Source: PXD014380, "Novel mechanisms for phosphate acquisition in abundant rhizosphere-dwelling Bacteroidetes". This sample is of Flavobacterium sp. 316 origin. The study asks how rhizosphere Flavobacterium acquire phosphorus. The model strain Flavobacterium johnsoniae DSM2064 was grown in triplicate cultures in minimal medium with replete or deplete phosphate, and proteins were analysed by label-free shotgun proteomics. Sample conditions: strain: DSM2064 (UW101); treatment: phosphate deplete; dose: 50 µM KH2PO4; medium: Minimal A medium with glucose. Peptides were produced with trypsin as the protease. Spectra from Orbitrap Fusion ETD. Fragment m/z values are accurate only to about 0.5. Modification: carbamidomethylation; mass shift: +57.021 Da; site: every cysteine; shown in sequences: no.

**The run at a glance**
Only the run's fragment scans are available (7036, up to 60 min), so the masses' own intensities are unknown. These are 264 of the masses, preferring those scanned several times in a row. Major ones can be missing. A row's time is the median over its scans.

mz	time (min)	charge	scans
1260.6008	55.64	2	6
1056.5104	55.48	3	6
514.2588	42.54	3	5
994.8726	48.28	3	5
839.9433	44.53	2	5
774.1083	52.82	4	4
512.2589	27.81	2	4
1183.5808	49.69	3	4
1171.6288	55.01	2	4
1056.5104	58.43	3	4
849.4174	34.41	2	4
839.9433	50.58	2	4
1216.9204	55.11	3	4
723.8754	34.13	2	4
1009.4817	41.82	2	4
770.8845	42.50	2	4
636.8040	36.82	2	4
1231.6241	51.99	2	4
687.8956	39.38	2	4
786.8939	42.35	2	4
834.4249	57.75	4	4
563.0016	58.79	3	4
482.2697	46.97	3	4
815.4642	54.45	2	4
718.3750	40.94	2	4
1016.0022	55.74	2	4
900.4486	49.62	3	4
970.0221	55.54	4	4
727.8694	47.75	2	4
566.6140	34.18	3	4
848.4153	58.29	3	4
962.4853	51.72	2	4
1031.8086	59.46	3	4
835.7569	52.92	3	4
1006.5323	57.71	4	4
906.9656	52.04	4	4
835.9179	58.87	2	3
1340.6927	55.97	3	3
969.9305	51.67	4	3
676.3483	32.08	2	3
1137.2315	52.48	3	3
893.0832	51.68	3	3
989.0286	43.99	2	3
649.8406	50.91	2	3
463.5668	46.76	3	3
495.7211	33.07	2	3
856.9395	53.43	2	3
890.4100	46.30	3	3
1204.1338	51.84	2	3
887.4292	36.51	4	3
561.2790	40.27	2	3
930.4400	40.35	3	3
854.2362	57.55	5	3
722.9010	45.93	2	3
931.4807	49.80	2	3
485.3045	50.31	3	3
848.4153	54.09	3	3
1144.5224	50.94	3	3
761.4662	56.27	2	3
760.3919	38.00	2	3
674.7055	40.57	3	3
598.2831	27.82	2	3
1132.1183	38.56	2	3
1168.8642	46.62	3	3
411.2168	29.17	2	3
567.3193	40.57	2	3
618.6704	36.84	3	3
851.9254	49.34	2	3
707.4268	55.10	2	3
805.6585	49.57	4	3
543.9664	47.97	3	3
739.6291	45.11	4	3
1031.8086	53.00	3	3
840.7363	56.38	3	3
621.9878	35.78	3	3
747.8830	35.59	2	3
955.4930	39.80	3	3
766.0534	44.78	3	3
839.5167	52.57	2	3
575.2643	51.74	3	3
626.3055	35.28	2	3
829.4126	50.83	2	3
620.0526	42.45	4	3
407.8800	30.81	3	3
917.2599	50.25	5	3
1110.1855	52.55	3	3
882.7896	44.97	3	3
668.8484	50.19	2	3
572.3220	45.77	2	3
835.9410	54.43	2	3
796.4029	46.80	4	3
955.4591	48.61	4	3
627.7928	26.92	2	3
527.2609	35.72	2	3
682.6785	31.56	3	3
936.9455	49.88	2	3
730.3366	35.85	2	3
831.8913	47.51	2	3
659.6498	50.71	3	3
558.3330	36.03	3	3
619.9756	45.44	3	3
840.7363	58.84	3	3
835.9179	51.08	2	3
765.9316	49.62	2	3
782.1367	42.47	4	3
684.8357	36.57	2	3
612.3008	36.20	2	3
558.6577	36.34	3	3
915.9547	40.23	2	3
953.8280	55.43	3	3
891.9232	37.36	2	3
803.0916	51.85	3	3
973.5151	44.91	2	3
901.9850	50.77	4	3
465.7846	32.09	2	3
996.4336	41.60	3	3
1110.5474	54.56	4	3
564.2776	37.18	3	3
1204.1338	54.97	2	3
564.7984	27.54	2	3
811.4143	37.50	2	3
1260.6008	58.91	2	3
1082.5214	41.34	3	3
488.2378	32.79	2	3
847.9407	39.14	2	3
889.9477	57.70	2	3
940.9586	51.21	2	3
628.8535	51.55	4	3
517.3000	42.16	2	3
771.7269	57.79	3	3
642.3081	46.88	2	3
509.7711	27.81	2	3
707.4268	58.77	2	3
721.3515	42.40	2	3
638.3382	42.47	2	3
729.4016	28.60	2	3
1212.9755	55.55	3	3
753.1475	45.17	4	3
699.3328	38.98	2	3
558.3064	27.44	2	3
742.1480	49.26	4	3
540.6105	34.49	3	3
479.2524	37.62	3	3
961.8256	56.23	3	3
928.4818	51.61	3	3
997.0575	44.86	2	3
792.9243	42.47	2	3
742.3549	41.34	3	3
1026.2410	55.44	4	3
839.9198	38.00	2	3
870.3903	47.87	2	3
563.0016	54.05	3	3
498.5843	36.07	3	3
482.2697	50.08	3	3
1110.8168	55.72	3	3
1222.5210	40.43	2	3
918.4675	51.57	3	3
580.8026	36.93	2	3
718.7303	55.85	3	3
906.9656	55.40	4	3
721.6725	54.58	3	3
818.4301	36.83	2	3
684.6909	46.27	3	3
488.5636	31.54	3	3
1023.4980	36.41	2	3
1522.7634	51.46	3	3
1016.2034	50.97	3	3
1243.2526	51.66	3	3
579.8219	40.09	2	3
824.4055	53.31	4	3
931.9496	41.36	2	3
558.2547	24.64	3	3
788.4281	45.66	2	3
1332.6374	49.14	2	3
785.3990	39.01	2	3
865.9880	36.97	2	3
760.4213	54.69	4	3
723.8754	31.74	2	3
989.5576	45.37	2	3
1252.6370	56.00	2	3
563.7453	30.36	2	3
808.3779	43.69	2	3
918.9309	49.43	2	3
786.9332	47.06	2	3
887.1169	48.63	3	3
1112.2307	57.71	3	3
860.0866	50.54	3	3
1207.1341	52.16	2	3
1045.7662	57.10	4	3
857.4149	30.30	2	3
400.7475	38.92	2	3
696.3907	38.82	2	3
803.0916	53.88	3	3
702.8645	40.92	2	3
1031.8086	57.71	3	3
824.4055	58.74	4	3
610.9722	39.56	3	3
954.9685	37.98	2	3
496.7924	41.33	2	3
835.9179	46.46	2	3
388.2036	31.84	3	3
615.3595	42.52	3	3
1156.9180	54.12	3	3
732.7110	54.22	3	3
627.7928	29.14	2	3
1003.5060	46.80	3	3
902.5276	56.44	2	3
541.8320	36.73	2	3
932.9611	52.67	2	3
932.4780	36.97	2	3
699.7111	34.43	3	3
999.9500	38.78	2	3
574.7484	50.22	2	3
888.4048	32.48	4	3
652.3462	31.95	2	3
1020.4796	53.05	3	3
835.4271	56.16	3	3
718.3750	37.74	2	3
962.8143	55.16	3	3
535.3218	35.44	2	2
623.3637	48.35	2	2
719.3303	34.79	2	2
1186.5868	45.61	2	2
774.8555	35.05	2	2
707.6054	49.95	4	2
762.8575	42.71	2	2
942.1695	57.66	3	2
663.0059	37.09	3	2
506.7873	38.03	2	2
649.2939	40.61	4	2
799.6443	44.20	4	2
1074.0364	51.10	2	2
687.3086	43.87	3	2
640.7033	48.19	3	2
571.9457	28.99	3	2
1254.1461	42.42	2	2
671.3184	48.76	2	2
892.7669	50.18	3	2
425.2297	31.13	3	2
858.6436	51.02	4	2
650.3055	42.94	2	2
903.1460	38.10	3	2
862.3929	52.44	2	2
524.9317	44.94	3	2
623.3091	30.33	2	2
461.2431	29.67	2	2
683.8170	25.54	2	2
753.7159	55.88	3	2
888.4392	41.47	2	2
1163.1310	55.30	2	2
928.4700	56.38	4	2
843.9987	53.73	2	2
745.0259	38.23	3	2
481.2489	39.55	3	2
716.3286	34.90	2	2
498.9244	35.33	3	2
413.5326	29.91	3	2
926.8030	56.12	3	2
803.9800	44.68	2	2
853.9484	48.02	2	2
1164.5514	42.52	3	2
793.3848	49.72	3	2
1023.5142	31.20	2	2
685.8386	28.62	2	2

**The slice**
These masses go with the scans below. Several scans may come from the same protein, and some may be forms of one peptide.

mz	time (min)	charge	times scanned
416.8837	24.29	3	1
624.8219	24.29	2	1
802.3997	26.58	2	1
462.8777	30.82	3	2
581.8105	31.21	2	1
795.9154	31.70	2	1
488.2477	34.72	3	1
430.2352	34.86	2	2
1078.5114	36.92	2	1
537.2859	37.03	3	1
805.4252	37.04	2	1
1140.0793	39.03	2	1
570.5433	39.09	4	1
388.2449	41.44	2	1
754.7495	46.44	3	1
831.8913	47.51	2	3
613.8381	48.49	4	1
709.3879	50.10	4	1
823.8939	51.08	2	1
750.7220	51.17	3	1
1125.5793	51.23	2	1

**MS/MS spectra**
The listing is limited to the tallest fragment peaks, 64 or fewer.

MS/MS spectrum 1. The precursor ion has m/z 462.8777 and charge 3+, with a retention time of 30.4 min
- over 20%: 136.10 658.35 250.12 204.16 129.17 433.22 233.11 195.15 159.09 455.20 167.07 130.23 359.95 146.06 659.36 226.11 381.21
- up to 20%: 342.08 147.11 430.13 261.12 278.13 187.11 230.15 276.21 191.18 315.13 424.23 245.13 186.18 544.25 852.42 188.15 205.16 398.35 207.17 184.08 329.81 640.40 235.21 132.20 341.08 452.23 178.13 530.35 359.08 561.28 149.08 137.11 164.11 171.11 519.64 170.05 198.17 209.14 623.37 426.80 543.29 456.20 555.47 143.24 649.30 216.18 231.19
Matched peaks: y1 147.11, y2 204.16, y5 433.22, y6 561.28, y7 658.35, y7²⁺ 329.81, y8²⁺ 398.35, y9 852.42, y9²⁺ 426.80, y10²⁺ 519.64, y11²⁺ 555.47, b2 278.13, y1-H2O 129.17, y2-H2O 186.18, y2-NH3 187.11, y6-H2O 543.29, y6-NH3 544.25, b2-NH3 261.12, a2 250.12, immonium Y 136.10, immonium W 159.09, y7 isotope 659.36
Putative peptide: NYAWGHPQGGDGK
Confidence: 0.99
Other candidates: none in contention
Source protein: Soluble aldose sugar dehydrogenase YliI (yliI_2, A0AAC9GK20, Flavobacterium anhuiense)

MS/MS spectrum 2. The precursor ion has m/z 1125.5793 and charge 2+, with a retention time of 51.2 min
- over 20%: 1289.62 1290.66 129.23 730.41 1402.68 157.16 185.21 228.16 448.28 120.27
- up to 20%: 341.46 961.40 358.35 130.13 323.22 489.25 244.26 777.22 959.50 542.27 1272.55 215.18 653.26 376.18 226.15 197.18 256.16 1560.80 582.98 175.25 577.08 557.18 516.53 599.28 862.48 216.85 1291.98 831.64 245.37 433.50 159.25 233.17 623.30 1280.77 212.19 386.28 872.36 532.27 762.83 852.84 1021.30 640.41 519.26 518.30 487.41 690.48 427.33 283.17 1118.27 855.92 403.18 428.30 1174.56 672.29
Matched peaks: y3 376.18, y4 489.25, y6 730.41, y11 1289.62, y12 1402.68, y14 1560.80, y17²⁺ 959.50, b4 448.28, b7 777.22, b9 961.40, y1-H2O 157.16, y10-H2O 1174.56, b6-H2O 672.29, y11 isotope 1290.66
Putative peptide: AFNDKNSALPISFDQILNSR
Confidence: 0.99
Other candidates: none in contention
Source protein: a variant or close relative of Protein GldO (NU08_1357, A0A444W214, Flavobacterium anhuiense)

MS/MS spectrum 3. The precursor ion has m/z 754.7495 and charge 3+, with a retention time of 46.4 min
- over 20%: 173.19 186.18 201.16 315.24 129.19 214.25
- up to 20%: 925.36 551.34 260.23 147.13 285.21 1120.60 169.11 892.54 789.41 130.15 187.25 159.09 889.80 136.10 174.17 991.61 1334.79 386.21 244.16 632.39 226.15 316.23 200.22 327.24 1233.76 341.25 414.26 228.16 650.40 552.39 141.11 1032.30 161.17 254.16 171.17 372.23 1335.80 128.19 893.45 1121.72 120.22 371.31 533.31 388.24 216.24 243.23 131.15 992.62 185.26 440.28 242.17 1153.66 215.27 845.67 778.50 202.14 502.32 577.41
Matched peaks: y1 147.13, y2 260.23, y3²⁺ 159.09, y11 1233.76, b4 371.31, b4²⁺ 186.18, b14²⁺ 650.40, y2-H2O 242.17, y2-NH3 243.23, b3-H2O 254.16, a3 244.16, a2 or y1-H2O 129.19, immonium Y 136.10
Putative peptide: VGDVAQTTASVGVNYEILKGLK
Confidence: 0.45
Other candidates: none in contention
Source protein: TonB-dependent receptor (UN65_10520, A0AAI8CIT9, Flavobacterium columnare), if the peptide is right

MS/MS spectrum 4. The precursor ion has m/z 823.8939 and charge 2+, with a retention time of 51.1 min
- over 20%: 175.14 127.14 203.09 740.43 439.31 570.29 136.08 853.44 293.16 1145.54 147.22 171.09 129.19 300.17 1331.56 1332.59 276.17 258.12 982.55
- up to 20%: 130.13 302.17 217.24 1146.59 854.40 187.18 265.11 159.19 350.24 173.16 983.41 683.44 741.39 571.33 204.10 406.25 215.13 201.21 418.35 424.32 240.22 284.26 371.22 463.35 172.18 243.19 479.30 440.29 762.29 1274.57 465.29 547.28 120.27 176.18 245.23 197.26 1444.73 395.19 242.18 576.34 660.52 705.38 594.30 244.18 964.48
Matched peaks: y1 147.22, y2 276.17, y3 439.31, y4 570.29, y5 683.44, y6 740.43, y7 853.44, y8 982.55, y9 1145.54, y10 1274.57, y11 1331.56, y12 1444.73, b2 203.09, y1-H2O 129.19, y2-H2O 258.12, y7-H2O²⁺ 418.35, a2 175.14, immonium Y 136.08, y3 isotope 440.29, y4 isotope 571.33, y6 isotope 741.39, y7 isotope 854.40, y8 isotope 983.41, y9 isotope 1146.59, y11 isotope 1332.59
Putative peptide: AMLGEYELGLMYEK
Confidence: 0.99
Other candidates: none in contention
Source protein: Alpha/beta hydrolase (SAMN02927916_1056, A0ABY0LG76, Flavobacterium anhuiense)

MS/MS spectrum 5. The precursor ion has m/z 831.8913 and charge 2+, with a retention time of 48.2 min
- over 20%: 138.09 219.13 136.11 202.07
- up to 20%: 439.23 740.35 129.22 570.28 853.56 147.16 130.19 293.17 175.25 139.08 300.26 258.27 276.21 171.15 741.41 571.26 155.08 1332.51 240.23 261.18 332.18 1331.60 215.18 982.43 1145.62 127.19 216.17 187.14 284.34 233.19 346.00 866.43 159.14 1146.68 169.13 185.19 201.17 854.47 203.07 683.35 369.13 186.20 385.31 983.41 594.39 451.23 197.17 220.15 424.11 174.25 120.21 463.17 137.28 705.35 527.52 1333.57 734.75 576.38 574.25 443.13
Compared with scan 4, this peptide measures about 15.99 Da heavier. Shared peaks include scan 4's y3, y4, y5, y6, y7, y8, y9 and y11. Moved by the same mass: scan 4's b2 to 219.13.
Matched peaks: y1 147.16, y2 276.21, y3 439.23, y4 570.28, y5 683.35, y6 740.35, y7 853.56, y8 982.43, y9 1145.62, y11 1331.60, b2 219.13, b3 332.18, y1-H2O 129.22, y2-H2O 258.27, b2-H2O 201.17, b2-NH3 202.07, immonium Y 136.11, y6 isotope 741.41, y7 isotope 854.47, y8 isotope 983.41, y9 isotope 1146.68
Putative peptide: AM[Oxidation]LGEYELGLMYEK
Confidence: 0.99
Other candidates: none in contention
Source protein: Alpha/beta hydrolase (SAMN02927916_1056, A0ABY0LG76, Flavobacterium anhuiense)

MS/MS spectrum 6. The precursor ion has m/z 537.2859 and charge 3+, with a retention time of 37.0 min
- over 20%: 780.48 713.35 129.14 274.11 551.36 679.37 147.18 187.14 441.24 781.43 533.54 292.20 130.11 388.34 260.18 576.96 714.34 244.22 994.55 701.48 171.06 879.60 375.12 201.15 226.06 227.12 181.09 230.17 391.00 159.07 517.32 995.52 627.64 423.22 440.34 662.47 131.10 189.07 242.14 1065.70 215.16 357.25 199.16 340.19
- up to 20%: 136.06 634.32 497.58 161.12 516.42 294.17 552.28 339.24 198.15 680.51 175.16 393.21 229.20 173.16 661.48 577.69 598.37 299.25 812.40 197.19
Matched peaks: no ion series assigned
Putative peptide: no confident match

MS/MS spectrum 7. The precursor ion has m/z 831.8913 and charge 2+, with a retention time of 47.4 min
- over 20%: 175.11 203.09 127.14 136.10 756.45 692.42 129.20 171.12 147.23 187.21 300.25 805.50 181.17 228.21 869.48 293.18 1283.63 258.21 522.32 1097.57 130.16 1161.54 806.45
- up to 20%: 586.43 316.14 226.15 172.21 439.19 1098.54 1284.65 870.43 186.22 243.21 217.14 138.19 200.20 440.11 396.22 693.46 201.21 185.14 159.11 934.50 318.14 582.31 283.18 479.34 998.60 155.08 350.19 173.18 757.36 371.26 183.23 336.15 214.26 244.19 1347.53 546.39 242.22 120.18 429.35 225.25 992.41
Compared with scan 4, this peptide measures about 15.99 Da heavier. Shared peaks include scan 4's b2, y1 and y3. Moved by the same mass: scan 4's y4 to 586.43, y6 to 756.45, y7 to 869.48, y8 to 998.60, y9 to 1161.54.
Matched peaks: y1 147.23, y3 439.19, y4 586.43, y6 756.45, y7 869.48, y8 998.60, y9 1161.54, y11 1347.53, b2 203.09, b3 316.14, y1-H2O 129.20, y2-H2O 258.21, b2-H2O 185.14, a2 175.11, immonium Y 136.10, y6 isotope 757.36, y7 isotope 870.43
Putative peptide: AMLGEYELGLM[Oxidation]YEK
Confidence: 0.99
Other candidates: none in contention
Source protein: Alpha/beta hydrolase (SAMN02927916_1056, A0ABY0LG76, Flavobacterium anhuiense)

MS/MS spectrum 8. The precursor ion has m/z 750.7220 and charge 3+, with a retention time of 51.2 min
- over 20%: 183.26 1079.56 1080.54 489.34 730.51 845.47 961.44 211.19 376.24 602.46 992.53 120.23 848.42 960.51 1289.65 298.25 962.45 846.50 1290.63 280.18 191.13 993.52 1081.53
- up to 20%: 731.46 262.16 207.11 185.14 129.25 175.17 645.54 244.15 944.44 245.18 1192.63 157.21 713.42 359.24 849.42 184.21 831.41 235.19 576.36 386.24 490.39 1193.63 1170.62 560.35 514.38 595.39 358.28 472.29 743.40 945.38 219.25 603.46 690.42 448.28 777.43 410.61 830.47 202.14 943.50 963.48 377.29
Same neutral mass as scan 2, in a different charge state and at about the same time. Recurring here: that scan's b4, b7, b9, y3, y4, y6 and y11.
Matched peaks: y1 175.17, y2 262.16, y3 376.24, y4 489.34, y5 602.46, y6 730.51, y7 845.47, y8 992.53, y9 1079.56, y10 1192.63, y11 1289.65, y11²⁺ 645.54, b2 219.25, b4 448.28, b5 576.36, b6 690.42, b7 777.43, b8 848.42, b9 961.44, y1-H2O 157.21, y2-H2O 244.15, y4-NH3 472.29, y6-NH3 713.42, b8-H2O 830.47, b8-NH3 831.41, b9-H2O 943.50, b9-NH3 944.44, a2 191.13, immonium F 120.23, y3 isotope 377.29, y4 isotope 490.39, y5 isotope 603.46, y6 isotope 731.46, y7 isotope 846.50, b8 isotope 849.42, b9-NH3 isotope 945.38, b9 isotope 962.45, y8 isotope 993.52, y9 isotope 1080.54, y10 isotope 1193.63, y11 isotope 1290.63
Putative peptide: AFNDKNSALPISFDQILNSR
Confidence: 0.99
Other candidates: none in contention
Source protein: a variant or close relative of Protein GldO (NU08_1357, A0A444W214, Flavobacterium anhuiense)

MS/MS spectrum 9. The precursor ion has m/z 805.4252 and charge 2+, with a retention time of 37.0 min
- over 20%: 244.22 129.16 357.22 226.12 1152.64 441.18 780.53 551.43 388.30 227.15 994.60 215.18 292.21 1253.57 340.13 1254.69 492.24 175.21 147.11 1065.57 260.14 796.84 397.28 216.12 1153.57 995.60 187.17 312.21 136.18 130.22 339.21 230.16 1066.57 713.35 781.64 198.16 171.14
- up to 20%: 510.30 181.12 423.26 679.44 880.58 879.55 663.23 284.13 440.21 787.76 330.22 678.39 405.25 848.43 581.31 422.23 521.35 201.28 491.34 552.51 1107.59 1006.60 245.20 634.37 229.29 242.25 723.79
Matched peaks: no ion series assigned
Putative peptide: no reliable match

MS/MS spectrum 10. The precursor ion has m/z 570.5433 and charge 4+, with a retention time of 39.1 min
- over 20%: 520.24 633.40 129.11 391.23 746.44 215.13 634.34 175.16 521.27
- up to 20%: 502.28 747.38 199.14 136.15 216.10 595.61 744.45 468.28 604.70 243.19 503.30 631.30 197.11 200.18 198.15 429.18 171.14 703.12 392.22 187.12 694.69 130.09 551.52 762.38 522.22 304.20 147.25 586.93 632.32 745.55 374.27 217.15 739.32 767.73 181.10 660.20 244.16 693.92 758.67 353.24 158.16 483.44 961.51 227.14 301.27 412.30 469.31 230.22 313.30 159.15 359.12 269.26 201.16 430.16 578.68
Matched peaks: y1 175.16, y2 304.20, y3 391.23, y4 520.24, y5 633.40, y6 746.44, y8 961.51, b2 243.19, b6 762.38, y1-NH3 158.16, y4-H2O 502.28, b3-H2O 353.24, b4-H2O 468.28, b5-H2O 631.30, b6-H2O 744.45, b9-H2O²⁺ 551.52, b10-H2O²⁺ 586.93, a2 215.13, immonium Y 136.15, y3 isotope 392.22, y4 isotope 521.27, y5 isotope 634.34, b6-H2O isotope 745.55, y6 isotope 747.38
Putative peptide: EIKDYIKDNAQSQLLESER
Confidence: 0.99
Other candidates: none in contention
Source protein: Protein GldO (NU08_1357, A0A444W214, Flavobacterium anhuiense)

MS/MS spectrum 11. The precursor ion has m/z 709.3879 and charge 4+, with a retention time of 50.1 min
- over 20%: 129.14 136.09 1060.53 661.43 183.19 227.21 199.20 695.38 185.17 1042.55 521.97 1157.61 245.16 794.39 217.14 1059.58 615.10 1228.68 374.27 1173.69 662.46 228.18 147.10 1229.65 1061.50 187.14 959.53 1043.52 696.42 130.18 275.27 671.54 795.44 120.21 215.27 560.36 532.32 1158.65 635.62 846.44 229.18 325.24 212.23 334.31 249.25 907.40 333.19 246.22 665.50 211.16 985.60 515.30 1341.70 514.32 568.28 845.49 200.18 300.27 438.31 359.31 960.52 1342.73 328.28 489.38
Matched peaks: y1 147.10, y2 275.27, y3 374.27, y4 489.38, y4²⁺ 245.16, y5 560.36, y6 661.43, y9 985.60, y10 1042.55, y10²⁺ 521.97, y11 1157.61, y12 1228.68, y13 1341.70, y13²⁺ 671.54, b5 532.32, b6 695.38, b7 794.39, b8 907.40, b23²⁺ 1173.69, b5-H2O 514.32, b5-NH3 515.30, y1-H2O or b3²⁺ 129.14, immonium Y 136.09, y6 isotope 662.46, y10 isotope 1043.52, y11 isotope 1158.65, y12 isotope 1229.65, y13 isotope 1342.73
Putative peptide: AKGFQYVLDGSTLLLADGPNITADVKK
Confidence: 0.99
Other candidates: none in contention
Source protein: Periplasmic chaperone for outer membrane proteins Skp (SAMN02927916_0204, A0ABY0M591, Flavobacterium anhuiense)

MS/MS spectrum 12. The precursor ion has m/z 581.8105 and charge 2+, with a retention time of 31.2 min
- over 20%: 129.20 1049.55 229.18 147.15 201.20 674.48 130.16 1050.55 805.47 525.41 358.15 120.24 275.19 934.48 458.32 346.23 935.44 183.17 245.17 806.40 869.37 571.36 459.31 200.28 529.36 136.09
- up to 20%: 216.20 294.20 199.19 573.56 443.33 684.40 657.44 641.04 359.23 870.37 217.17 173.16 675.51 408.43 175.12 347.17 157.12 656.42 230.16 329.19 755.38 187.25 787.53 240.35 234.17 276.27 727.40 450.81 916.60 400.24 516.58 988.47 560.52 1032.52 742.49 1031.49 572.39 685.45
Matched peaks: y1 147.15, y2 275.19, y3 346.23, y4 459.31, y5 560.52, y6 674.48, y7 805.47, y8 934.48, y9 1049.55, y9²⁺ 525.41, b2 229.18, b3 358.15, y1-H2O 129.20, y3-NH3 329.19, y6-H2O 656.42, y6-NH3 657.44, y9-H2O 1031.49, y9-NH3 1032.52, a2 201.20, a9 988.47, y6 isotope 675.51, y7 isotope 806.40, y9 isotope 1050.55
Putative peptide: IDEMNTLAKK
Confidence: 0.99
Other candidates: none in contention
Source protein: Alpha/beta hydrolase (SAMN02927916_1056, A0ABY0LG76, Flavobacterium anhuiense)

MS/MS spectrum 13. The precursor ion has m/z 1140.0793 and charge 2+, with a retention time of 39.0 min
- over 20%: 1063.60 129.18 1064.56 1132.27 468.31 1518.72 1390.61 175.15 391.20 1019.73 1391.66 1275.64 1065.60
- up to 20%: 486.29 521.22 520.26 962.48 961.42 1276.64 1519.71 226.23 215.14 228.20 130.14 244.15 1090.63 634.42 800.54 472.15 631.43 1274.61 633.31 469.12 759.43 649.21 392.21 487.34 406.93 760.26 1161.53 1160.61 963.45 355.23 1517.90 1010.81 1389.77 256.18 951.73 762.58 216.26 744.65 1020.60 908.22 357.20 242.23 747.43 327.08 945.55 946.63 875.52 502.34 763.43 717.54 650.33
Same neutral mass as scan 10, in a different charge state and at about the same time. The peaks in common include scan 10's y1, y3, y4, y5 and y8.
Matched peaks: y1 175.15, y3 391.20, y4 520.26, y5 633.31, y8 961.42, y10 1160.61, y11 1274.61, y12 1389.77, y13 1517.90, y13²⁺ 759.43, b4 486.29, b5 649.21, y4-H2O 502.34, b4-H2O 468.31, a2 215.14, b4-H2O isotope 469.12
Putative peptide: EIKDYIKDNAQSQLLESER
Confidence: 0.99
Other candidates: none in contention
Source protein: Protein GldO (NU08_1357, A0A444W214, Flavobacterium anhuiense)

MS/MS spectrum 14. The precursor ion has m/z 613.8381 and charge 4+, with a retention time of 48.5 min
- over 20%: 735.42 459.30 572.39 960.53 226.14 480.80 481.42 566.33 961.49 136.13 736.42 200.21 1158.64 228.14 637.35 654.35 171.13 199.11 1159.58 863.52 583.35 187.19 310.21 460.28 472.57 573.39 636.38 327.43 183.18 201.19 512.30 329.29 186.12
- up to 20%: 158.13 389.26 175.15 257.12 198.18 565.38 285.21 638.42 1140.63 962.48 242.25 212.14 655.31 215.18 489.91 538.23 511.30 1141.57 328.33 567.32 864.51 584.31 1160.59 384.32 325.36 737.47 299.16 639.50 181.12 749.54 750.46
Matched peaks: no ion series assigned
Putative peptide: not identified

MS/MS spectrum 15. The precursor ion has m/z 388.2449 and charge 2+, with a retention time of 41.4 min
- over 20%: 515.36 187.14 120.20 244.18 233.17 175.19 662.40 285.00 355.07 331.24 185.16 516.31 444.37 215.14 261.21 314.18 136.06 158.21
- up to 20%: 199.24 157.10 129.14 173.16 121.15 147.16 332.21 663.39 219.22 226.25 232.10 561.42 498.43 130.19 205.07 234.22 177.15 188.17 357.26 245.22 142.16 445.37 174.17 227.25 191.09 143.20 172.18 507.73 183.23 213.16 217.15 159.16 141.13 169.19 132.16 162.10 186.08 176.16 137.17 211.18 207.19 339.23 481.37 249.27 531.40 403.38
Matched peaks: y1 175.19, y2 232.10, y3 331.24, y4 444.37, y5 515.36, y6 662.40, b2 261.21, b3 332.21, y1-H2O 157.10, y2-NH3 215.14, a2 233.17, b3-H2O or y3-NH3 314.18, immonium F 120.20, y5 isotope 516.31, y6 isotope 663.39
Putative peptide: IFAIVGR
Confidence: 0.99
Other candidates: none in contention
Source protein: 3-phytase (phy, A0AAC9CY98, Flavobacterium anhuiense)

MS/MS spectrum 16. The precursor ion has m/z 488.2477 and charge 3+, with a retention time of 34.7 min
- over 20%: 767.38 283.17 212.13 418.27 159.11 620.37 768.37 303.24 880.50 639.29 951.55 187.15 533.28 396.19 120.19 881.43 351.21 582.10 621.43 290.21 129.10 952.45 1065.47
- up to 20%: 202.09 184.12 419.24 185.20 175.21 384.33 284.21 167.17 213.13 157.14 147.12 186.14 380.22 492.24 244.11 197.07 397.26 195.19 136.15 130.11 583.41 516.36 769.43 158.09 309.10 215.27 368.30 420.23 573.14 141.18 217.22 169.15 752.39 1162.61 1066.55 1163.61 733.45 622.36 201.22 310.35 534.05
Matched peaks: y1 147.12, y2 303.24, y3 418.27, y4 533.28, y5 620.37, y6 767.38, y6²⁺ 384.33, y7 880.50, y8 951.55, y9 1065.47, y10 1162.61, y10²⁺ 582.10, y11²⁺ 639.29, b2 187.15, b6 583.41, y1-H2O 129.10, b2-H2O 169.15, b4-H2O 380.22, a2 159.11, b3-H2O or b6-H2O²⁺ 283.17, immonium F 120.19, y3 isotope 419.24, y5 isotope 621.43, y6 isotope 768.37, y7 isotope 881.43, y8 isotope 952.45, y9 isotope 1066.55
Putative peptide: VSNPNALFSDDRK
Confidence: 0.99
Other candidates: none in contention
Source protein: Lipoprotein (BB050_00685, A0AAC9CXR7, Flavobacterium anhuiense)

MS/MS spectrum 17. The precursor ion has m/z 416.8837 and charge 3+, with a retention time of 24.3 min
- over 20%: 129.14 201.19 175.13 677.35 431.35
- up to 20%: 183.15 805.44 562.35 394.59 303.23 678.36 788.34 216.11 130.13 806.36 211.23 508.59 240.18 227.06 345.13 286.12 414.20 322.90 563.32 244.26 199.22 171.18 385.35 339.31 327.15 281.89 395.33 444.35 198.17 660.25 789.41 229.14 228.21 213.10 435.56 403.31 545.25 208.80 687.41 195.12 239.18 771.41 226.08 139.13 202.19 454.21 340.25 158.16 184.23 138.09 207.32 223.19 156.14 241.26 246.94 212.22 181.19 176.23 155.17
Matched peaks: y1 175.13, y2 303.23, y3 431.35, y4 562.35, y5 677.35, y6 805.44, y6²⁺ 403.31, b2 216.11, b3 345.13, b6 687.41, y4-NH3 545.25, y6-NH3 788.34, b2-H2O 198.17, b3-H2O 327.15, y4 isotope 563.32, y5 isotope 678.36, y6-NH3 isotope 789.41, y6 isotope 806.36
Putative peptide: SKEVQDMQKR
Confidence: 0.99
Other candidates: none in contention
Source protein: Periplasmic chaperone for outer membrane proteins Skp (SAMN02927916_0204, A0ABY0M591, Flavobacterium anhuiense)

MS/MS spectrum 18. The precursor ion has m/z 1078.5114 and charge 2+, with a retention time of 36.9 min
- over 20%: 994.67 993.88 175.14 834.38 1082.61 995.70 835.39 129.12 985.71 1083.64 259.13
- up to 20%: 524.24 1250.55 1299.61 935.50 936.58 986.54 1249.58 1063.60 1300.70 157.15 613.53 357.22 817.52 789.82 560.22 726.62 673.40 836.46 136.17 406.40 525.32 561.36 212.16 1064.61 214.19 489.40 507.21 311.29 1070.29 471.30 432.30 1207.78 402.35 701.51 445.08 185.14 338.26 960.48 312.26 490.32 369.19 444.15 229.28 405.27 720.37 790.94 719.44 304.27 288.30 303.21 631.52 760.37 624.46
Matched peaks: y1 175.14, y2 338.26, y3 524.24, y6 834.38, y7 935.50, y8 1063.60, y10 1249.58, y13²⁺ 789.82, b3 259.13, b5 507.21, y1-H2O 157.15, y5-H2O 719.44, y5-NH3 720.37, b6-H2O 560.22, immonium Y 136.17, y6 isotope 835.39, y8 isotope 1064.61
Putative peptide: SGNFTASNQGEKTPNVWYR
Confidence: 0.99
Other candidates: none in contention
Source protein: Soluble aldose sugar dehydrogenase YliI (yliI_2, A0AAC9GK20, Flavobacterium anhuiense)

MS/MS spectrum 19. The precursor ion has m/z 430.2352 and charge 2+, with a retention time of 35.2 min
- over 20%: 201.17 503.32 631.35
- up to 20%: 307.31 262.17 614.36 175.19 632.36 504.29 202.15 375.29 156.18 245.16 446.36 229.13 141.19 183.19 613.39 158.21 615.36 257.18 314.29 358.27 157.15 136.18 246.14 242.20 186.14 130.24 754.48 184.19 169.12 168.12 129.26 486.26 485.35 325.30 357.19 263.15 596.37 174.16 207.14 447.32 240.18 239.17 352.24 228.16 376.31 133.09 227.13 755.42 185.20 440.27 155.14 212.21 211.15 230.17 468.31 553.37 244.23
Matched peaks: y1 175.19, y2 262.17, y3 375.29, y4 446.36, y5 503.32, y6 631.35, b2 229.13, y1-NH3 158.21, y2-NH3 245.16, y3-NH3 358.27, y5-NH3 486.26, y6-H2O 613.39, y6-NH3 614.36, y6-H2O²⁺ 307.31, a2 201.17, y3 isotope 376.31, y4 isotope 447.32, y5 isotope 504.29, y6-NH3 isotope 615.36, y6 isotope 632.36
Putative peptide: DIQGALSR
Confidence: 0.99
Other candidates: none in contention
Source protein: Protein GldO (NU08_1357, A0A444W214, Flavobacterium anhuiense)

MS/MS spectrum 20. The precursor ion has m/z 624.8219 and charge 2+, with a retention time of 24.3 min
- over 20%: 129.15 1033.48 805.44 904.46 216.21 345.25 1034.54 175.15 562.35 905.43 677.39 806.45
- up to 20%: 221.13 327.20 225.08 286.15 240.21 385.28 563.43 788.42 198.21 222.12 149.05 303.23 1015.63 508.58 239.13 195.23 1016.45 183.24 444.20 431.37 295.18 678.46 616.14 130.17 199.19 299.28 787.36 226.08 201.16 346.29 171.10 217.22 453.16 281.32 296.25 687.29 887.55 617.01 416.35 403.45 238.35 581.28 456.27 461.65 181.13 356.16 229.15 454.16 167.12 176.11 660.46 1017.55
The same neutral mass as scan 17, in a different charge state and at about the same time. Recurring here: scan 17's b3, b6, y1, y2, y3, y4, y5 and y6.
Matched peaks: y1 175.15, y2 303.23, y3 431.37, y4 562.35, y5 677.39, y6 805.44, y7 904.46, y8 1033.48, b2 216.21, b3 345.25, b4 444.20, b6 687.29, y2-NH3 286.15, y6-H2O 787.36, y6-NH3 788.42, y7-NH3 887.55, b2-H2O 198.21, b3-H2O 327.20, a4 416.35, y4 isotope 563.43, y5 isotope 678.46, y6 isotope 806.45, y7 isotope 905.43, y8 isotope 1034.54
Putative peptide: SKEVQDMQKR
Confidence: 0.99
Other candidates: none in contention
Source protein: Periplasmic chaperone for outer membrane proteins Skp (SAMN02927916_0204, A0ABY0M591, Flavobacterium anhuiense)

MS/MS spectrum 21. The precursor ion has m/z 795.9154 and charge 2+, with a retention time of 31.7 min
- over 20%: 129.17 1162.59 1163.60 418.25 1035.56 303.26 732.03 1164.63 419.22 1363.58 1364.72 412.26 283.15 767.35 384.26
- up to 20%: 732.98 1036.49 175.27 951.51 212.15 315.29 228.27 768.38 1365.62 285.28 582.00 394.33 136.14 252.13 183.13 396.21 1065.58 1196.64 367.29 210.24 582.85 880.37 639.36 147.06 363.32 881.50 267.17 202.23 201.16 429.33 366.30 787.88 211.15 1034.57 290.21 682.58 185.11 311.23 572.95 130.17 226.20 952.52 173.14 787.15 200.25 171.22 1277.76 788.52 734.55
Compared with scan 16, the neutral mass is about 128.09 Da heavier. Recurring here: scan 16's y2, y3, y6, y7, y8, y9, y10 and y10²⁺. Shifted by that mass: that scan's b2 to 315.29 (b3 here).
Matched peaks: y1 147.06, y2 303.26, y3 418.25, y6 767.35, y7 880.37, y8 951.51, y9 1065.58, y10 1162.59, y10²⁺ 582.00, y12 1363.58, y12²⁺ 682.58, y13²⁺ 732.03, b2 228.27, b3 315.29, b4 429.33, y1-H2O 129.17, y2-H2O 285.28, b2-H2O 210.24, b4-NH3 412.26, a2 200.25, p-H2O²⁺ 787.15, y8 isotope 952.52, y12 isotope 1364.72
Putative peptide: KVSNPNALFSDDRK
Confidence: 0.99
Other candidates: none in contention
Source protein: Lipoprotein (BB050_00685, A0AAC9CXR7, Flavobacterium anhuiense)

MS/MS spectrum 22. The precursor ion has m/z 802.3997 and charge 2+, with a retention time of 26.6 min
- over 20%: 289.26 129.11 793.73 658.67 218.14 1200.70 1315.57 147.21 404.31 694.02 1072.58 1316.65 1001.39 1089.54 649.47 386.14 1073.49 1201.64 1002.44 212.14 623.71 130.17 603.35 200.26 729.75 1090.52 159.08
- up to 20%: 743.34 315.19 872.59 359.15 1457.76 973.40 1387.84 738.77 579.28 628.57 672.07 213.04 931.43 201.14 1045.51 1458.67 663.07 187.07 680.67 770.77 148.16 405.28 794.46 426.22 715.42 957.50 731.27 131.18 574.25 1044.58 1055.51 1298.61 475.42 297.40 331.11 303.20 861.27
Matched peaks: y1 147.21, y2 218.14, y3 289.26, y4 404.31, y6 603.35, y8 861.27, y11²⁺ 623.71, b2 159.08, b4 359.15, b6 628.57, b7 743.34, b8 872.59, b9 1001.39, b10 1072.58, b11 1200.70, b12 1315.57, b12²⁺ 658.67, b13²⁺ 694.02, b14 1457.76, y1-H2O 129.11, y2-H2O 200.26, b3-H2O 212.14, b10-NH3 1055.51, b12-NH3 1298.61, a4 331.11, a10 1044.58, y7-NH3 or a7 715.42, p-H2O²⁺ 793.73, y4 isotope 405.28, b9 isotope 1002.44, b10 isotope 1073.49, b11 isotope 1201.64, b12 isotope 1316.65, b14 isotope 1458.67
Putative peptide: GTAEIRDQ[Deamidated]EAKDAAK
Confidence: 0.98
Other candidates: none in contention
Source protein: LmbE family protein (NU08_0396, A0A444W513, Flavobacterium anhuiense)

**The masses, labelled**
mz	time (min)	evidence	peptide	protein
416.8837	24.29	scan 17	SKEVQDMQKR	Periplasmic chaperone for outer membrane proteins Skp (A0ABY0M591)
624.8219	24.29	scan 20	SKEVQDMQKR	Periplasmic chaperone for outer membrane proteins Skp (A0ABY0M591)
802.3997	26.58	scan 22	GTAEIRDQ[Deamidated]EAKDAAK	LmbE family protein (A0A444W513)
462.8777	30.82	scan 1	NYAWGHPQGGDGK	Soluble aldose sugar dehydrogenase YliI (A0AAC9GK20)
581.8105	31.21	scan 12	IDEMNTLAKK	Alpha/beta hydrolase (A0ABY0LG76)
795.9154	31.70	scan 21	KVSNPNALFSDDRK	Lipoprotein (A0AAC9CXR7)
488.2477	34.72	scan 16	VSNPNALFSDDRK	Lipoprotein (A0AAC9CXR7)
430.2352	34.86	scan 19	DIQGALSR	Protein GldO (A0A444W214)
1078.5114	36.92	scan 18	SGNFTASNQGEKTPNVWYR	Soluble aldose sugar dehydrogenase YliI (A0AAC9GK20)
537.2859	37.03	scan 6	unassigned	-
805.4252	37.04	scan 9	unassigned	-
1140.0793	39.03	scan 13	EIKDYIKDNAQSQLLESER	Protein GldO (A0A444W214)
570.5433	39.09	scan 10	EIKDYIKDNAQSQLLESER	Protein GldO (A0A444W214)
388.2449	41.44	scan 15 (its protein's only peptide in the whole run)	IFAIVGR	phy (rests on one peptide)
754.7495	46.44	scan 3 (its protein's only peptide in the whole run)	VGDVAQTTASVGVNYEILKGLK (only a guess)	TonB-dependent receptor (A0AAI8CIT9), if the peptide is right (rests on one peptide)
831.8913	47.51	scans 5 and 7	AM[Oxidation]LGEYELGLMYEK	Alpha/beta hydrolase (A0ABY0LG76)
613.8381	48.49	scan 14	unassigned	-
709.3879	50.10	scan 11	AKGFQYVLDGSTLLLADGPNITADVKK	Periplasmic chaperone for outer membrane proteins Skp (A0ABY0M591)
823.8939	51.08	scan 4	AMLGEYELGLMYEK	Alpha/beta hydrolase (A0ABY0LG76)
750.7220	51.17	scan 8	AFNDKNSALPISFDQILNSR	a variant or close relative of Protein GldO (A0A444W214)
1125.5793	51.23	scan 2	AFNDKNSALPISFDQILNSR	a variant or close relative of Protein GldO (A0A444W214)

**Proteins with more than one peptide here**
- Scans 1 and 18: 2 peptides of Soluble aldose sugar dehydrogenase YliI (yliI_2, A0AAC9GK20, Flavobacterium anhuiense). These scans cover residues 252-264 and 526-544 of its 971 residues.
- Scans 2, 8, 10, 13 and 19: 3 peptides of Protein GldO (NU08_1357, A0A444W214, Flavobacterium anhuiense) or of its close relatives.
- Scans 4, 5, 7 and 12: 2 peptides of Alpha/beta hydrolase (SAMN02927916_1056, A0ABY0LG76, Flavobacterium anhuiense). These scans cover residues 332-345 and 377-386 of its 388 residues.
- Scans 11, 17 and 20: 2 peptides of Periplasmic chaperone for outer membrane proteins Skp (SAMN02927916_0204, A0ABY0M591, Flavobacterium anhuiense). These scans cover residues 91-100 and 137-163 of its 167 residues.
- Scans 16 and 21: 2 peptides of Lipoprotein (BB050_00685, A0AAC9CXR7, Flavobacterium anhuiense). These scans cover residues 211-224 of its 250 residues.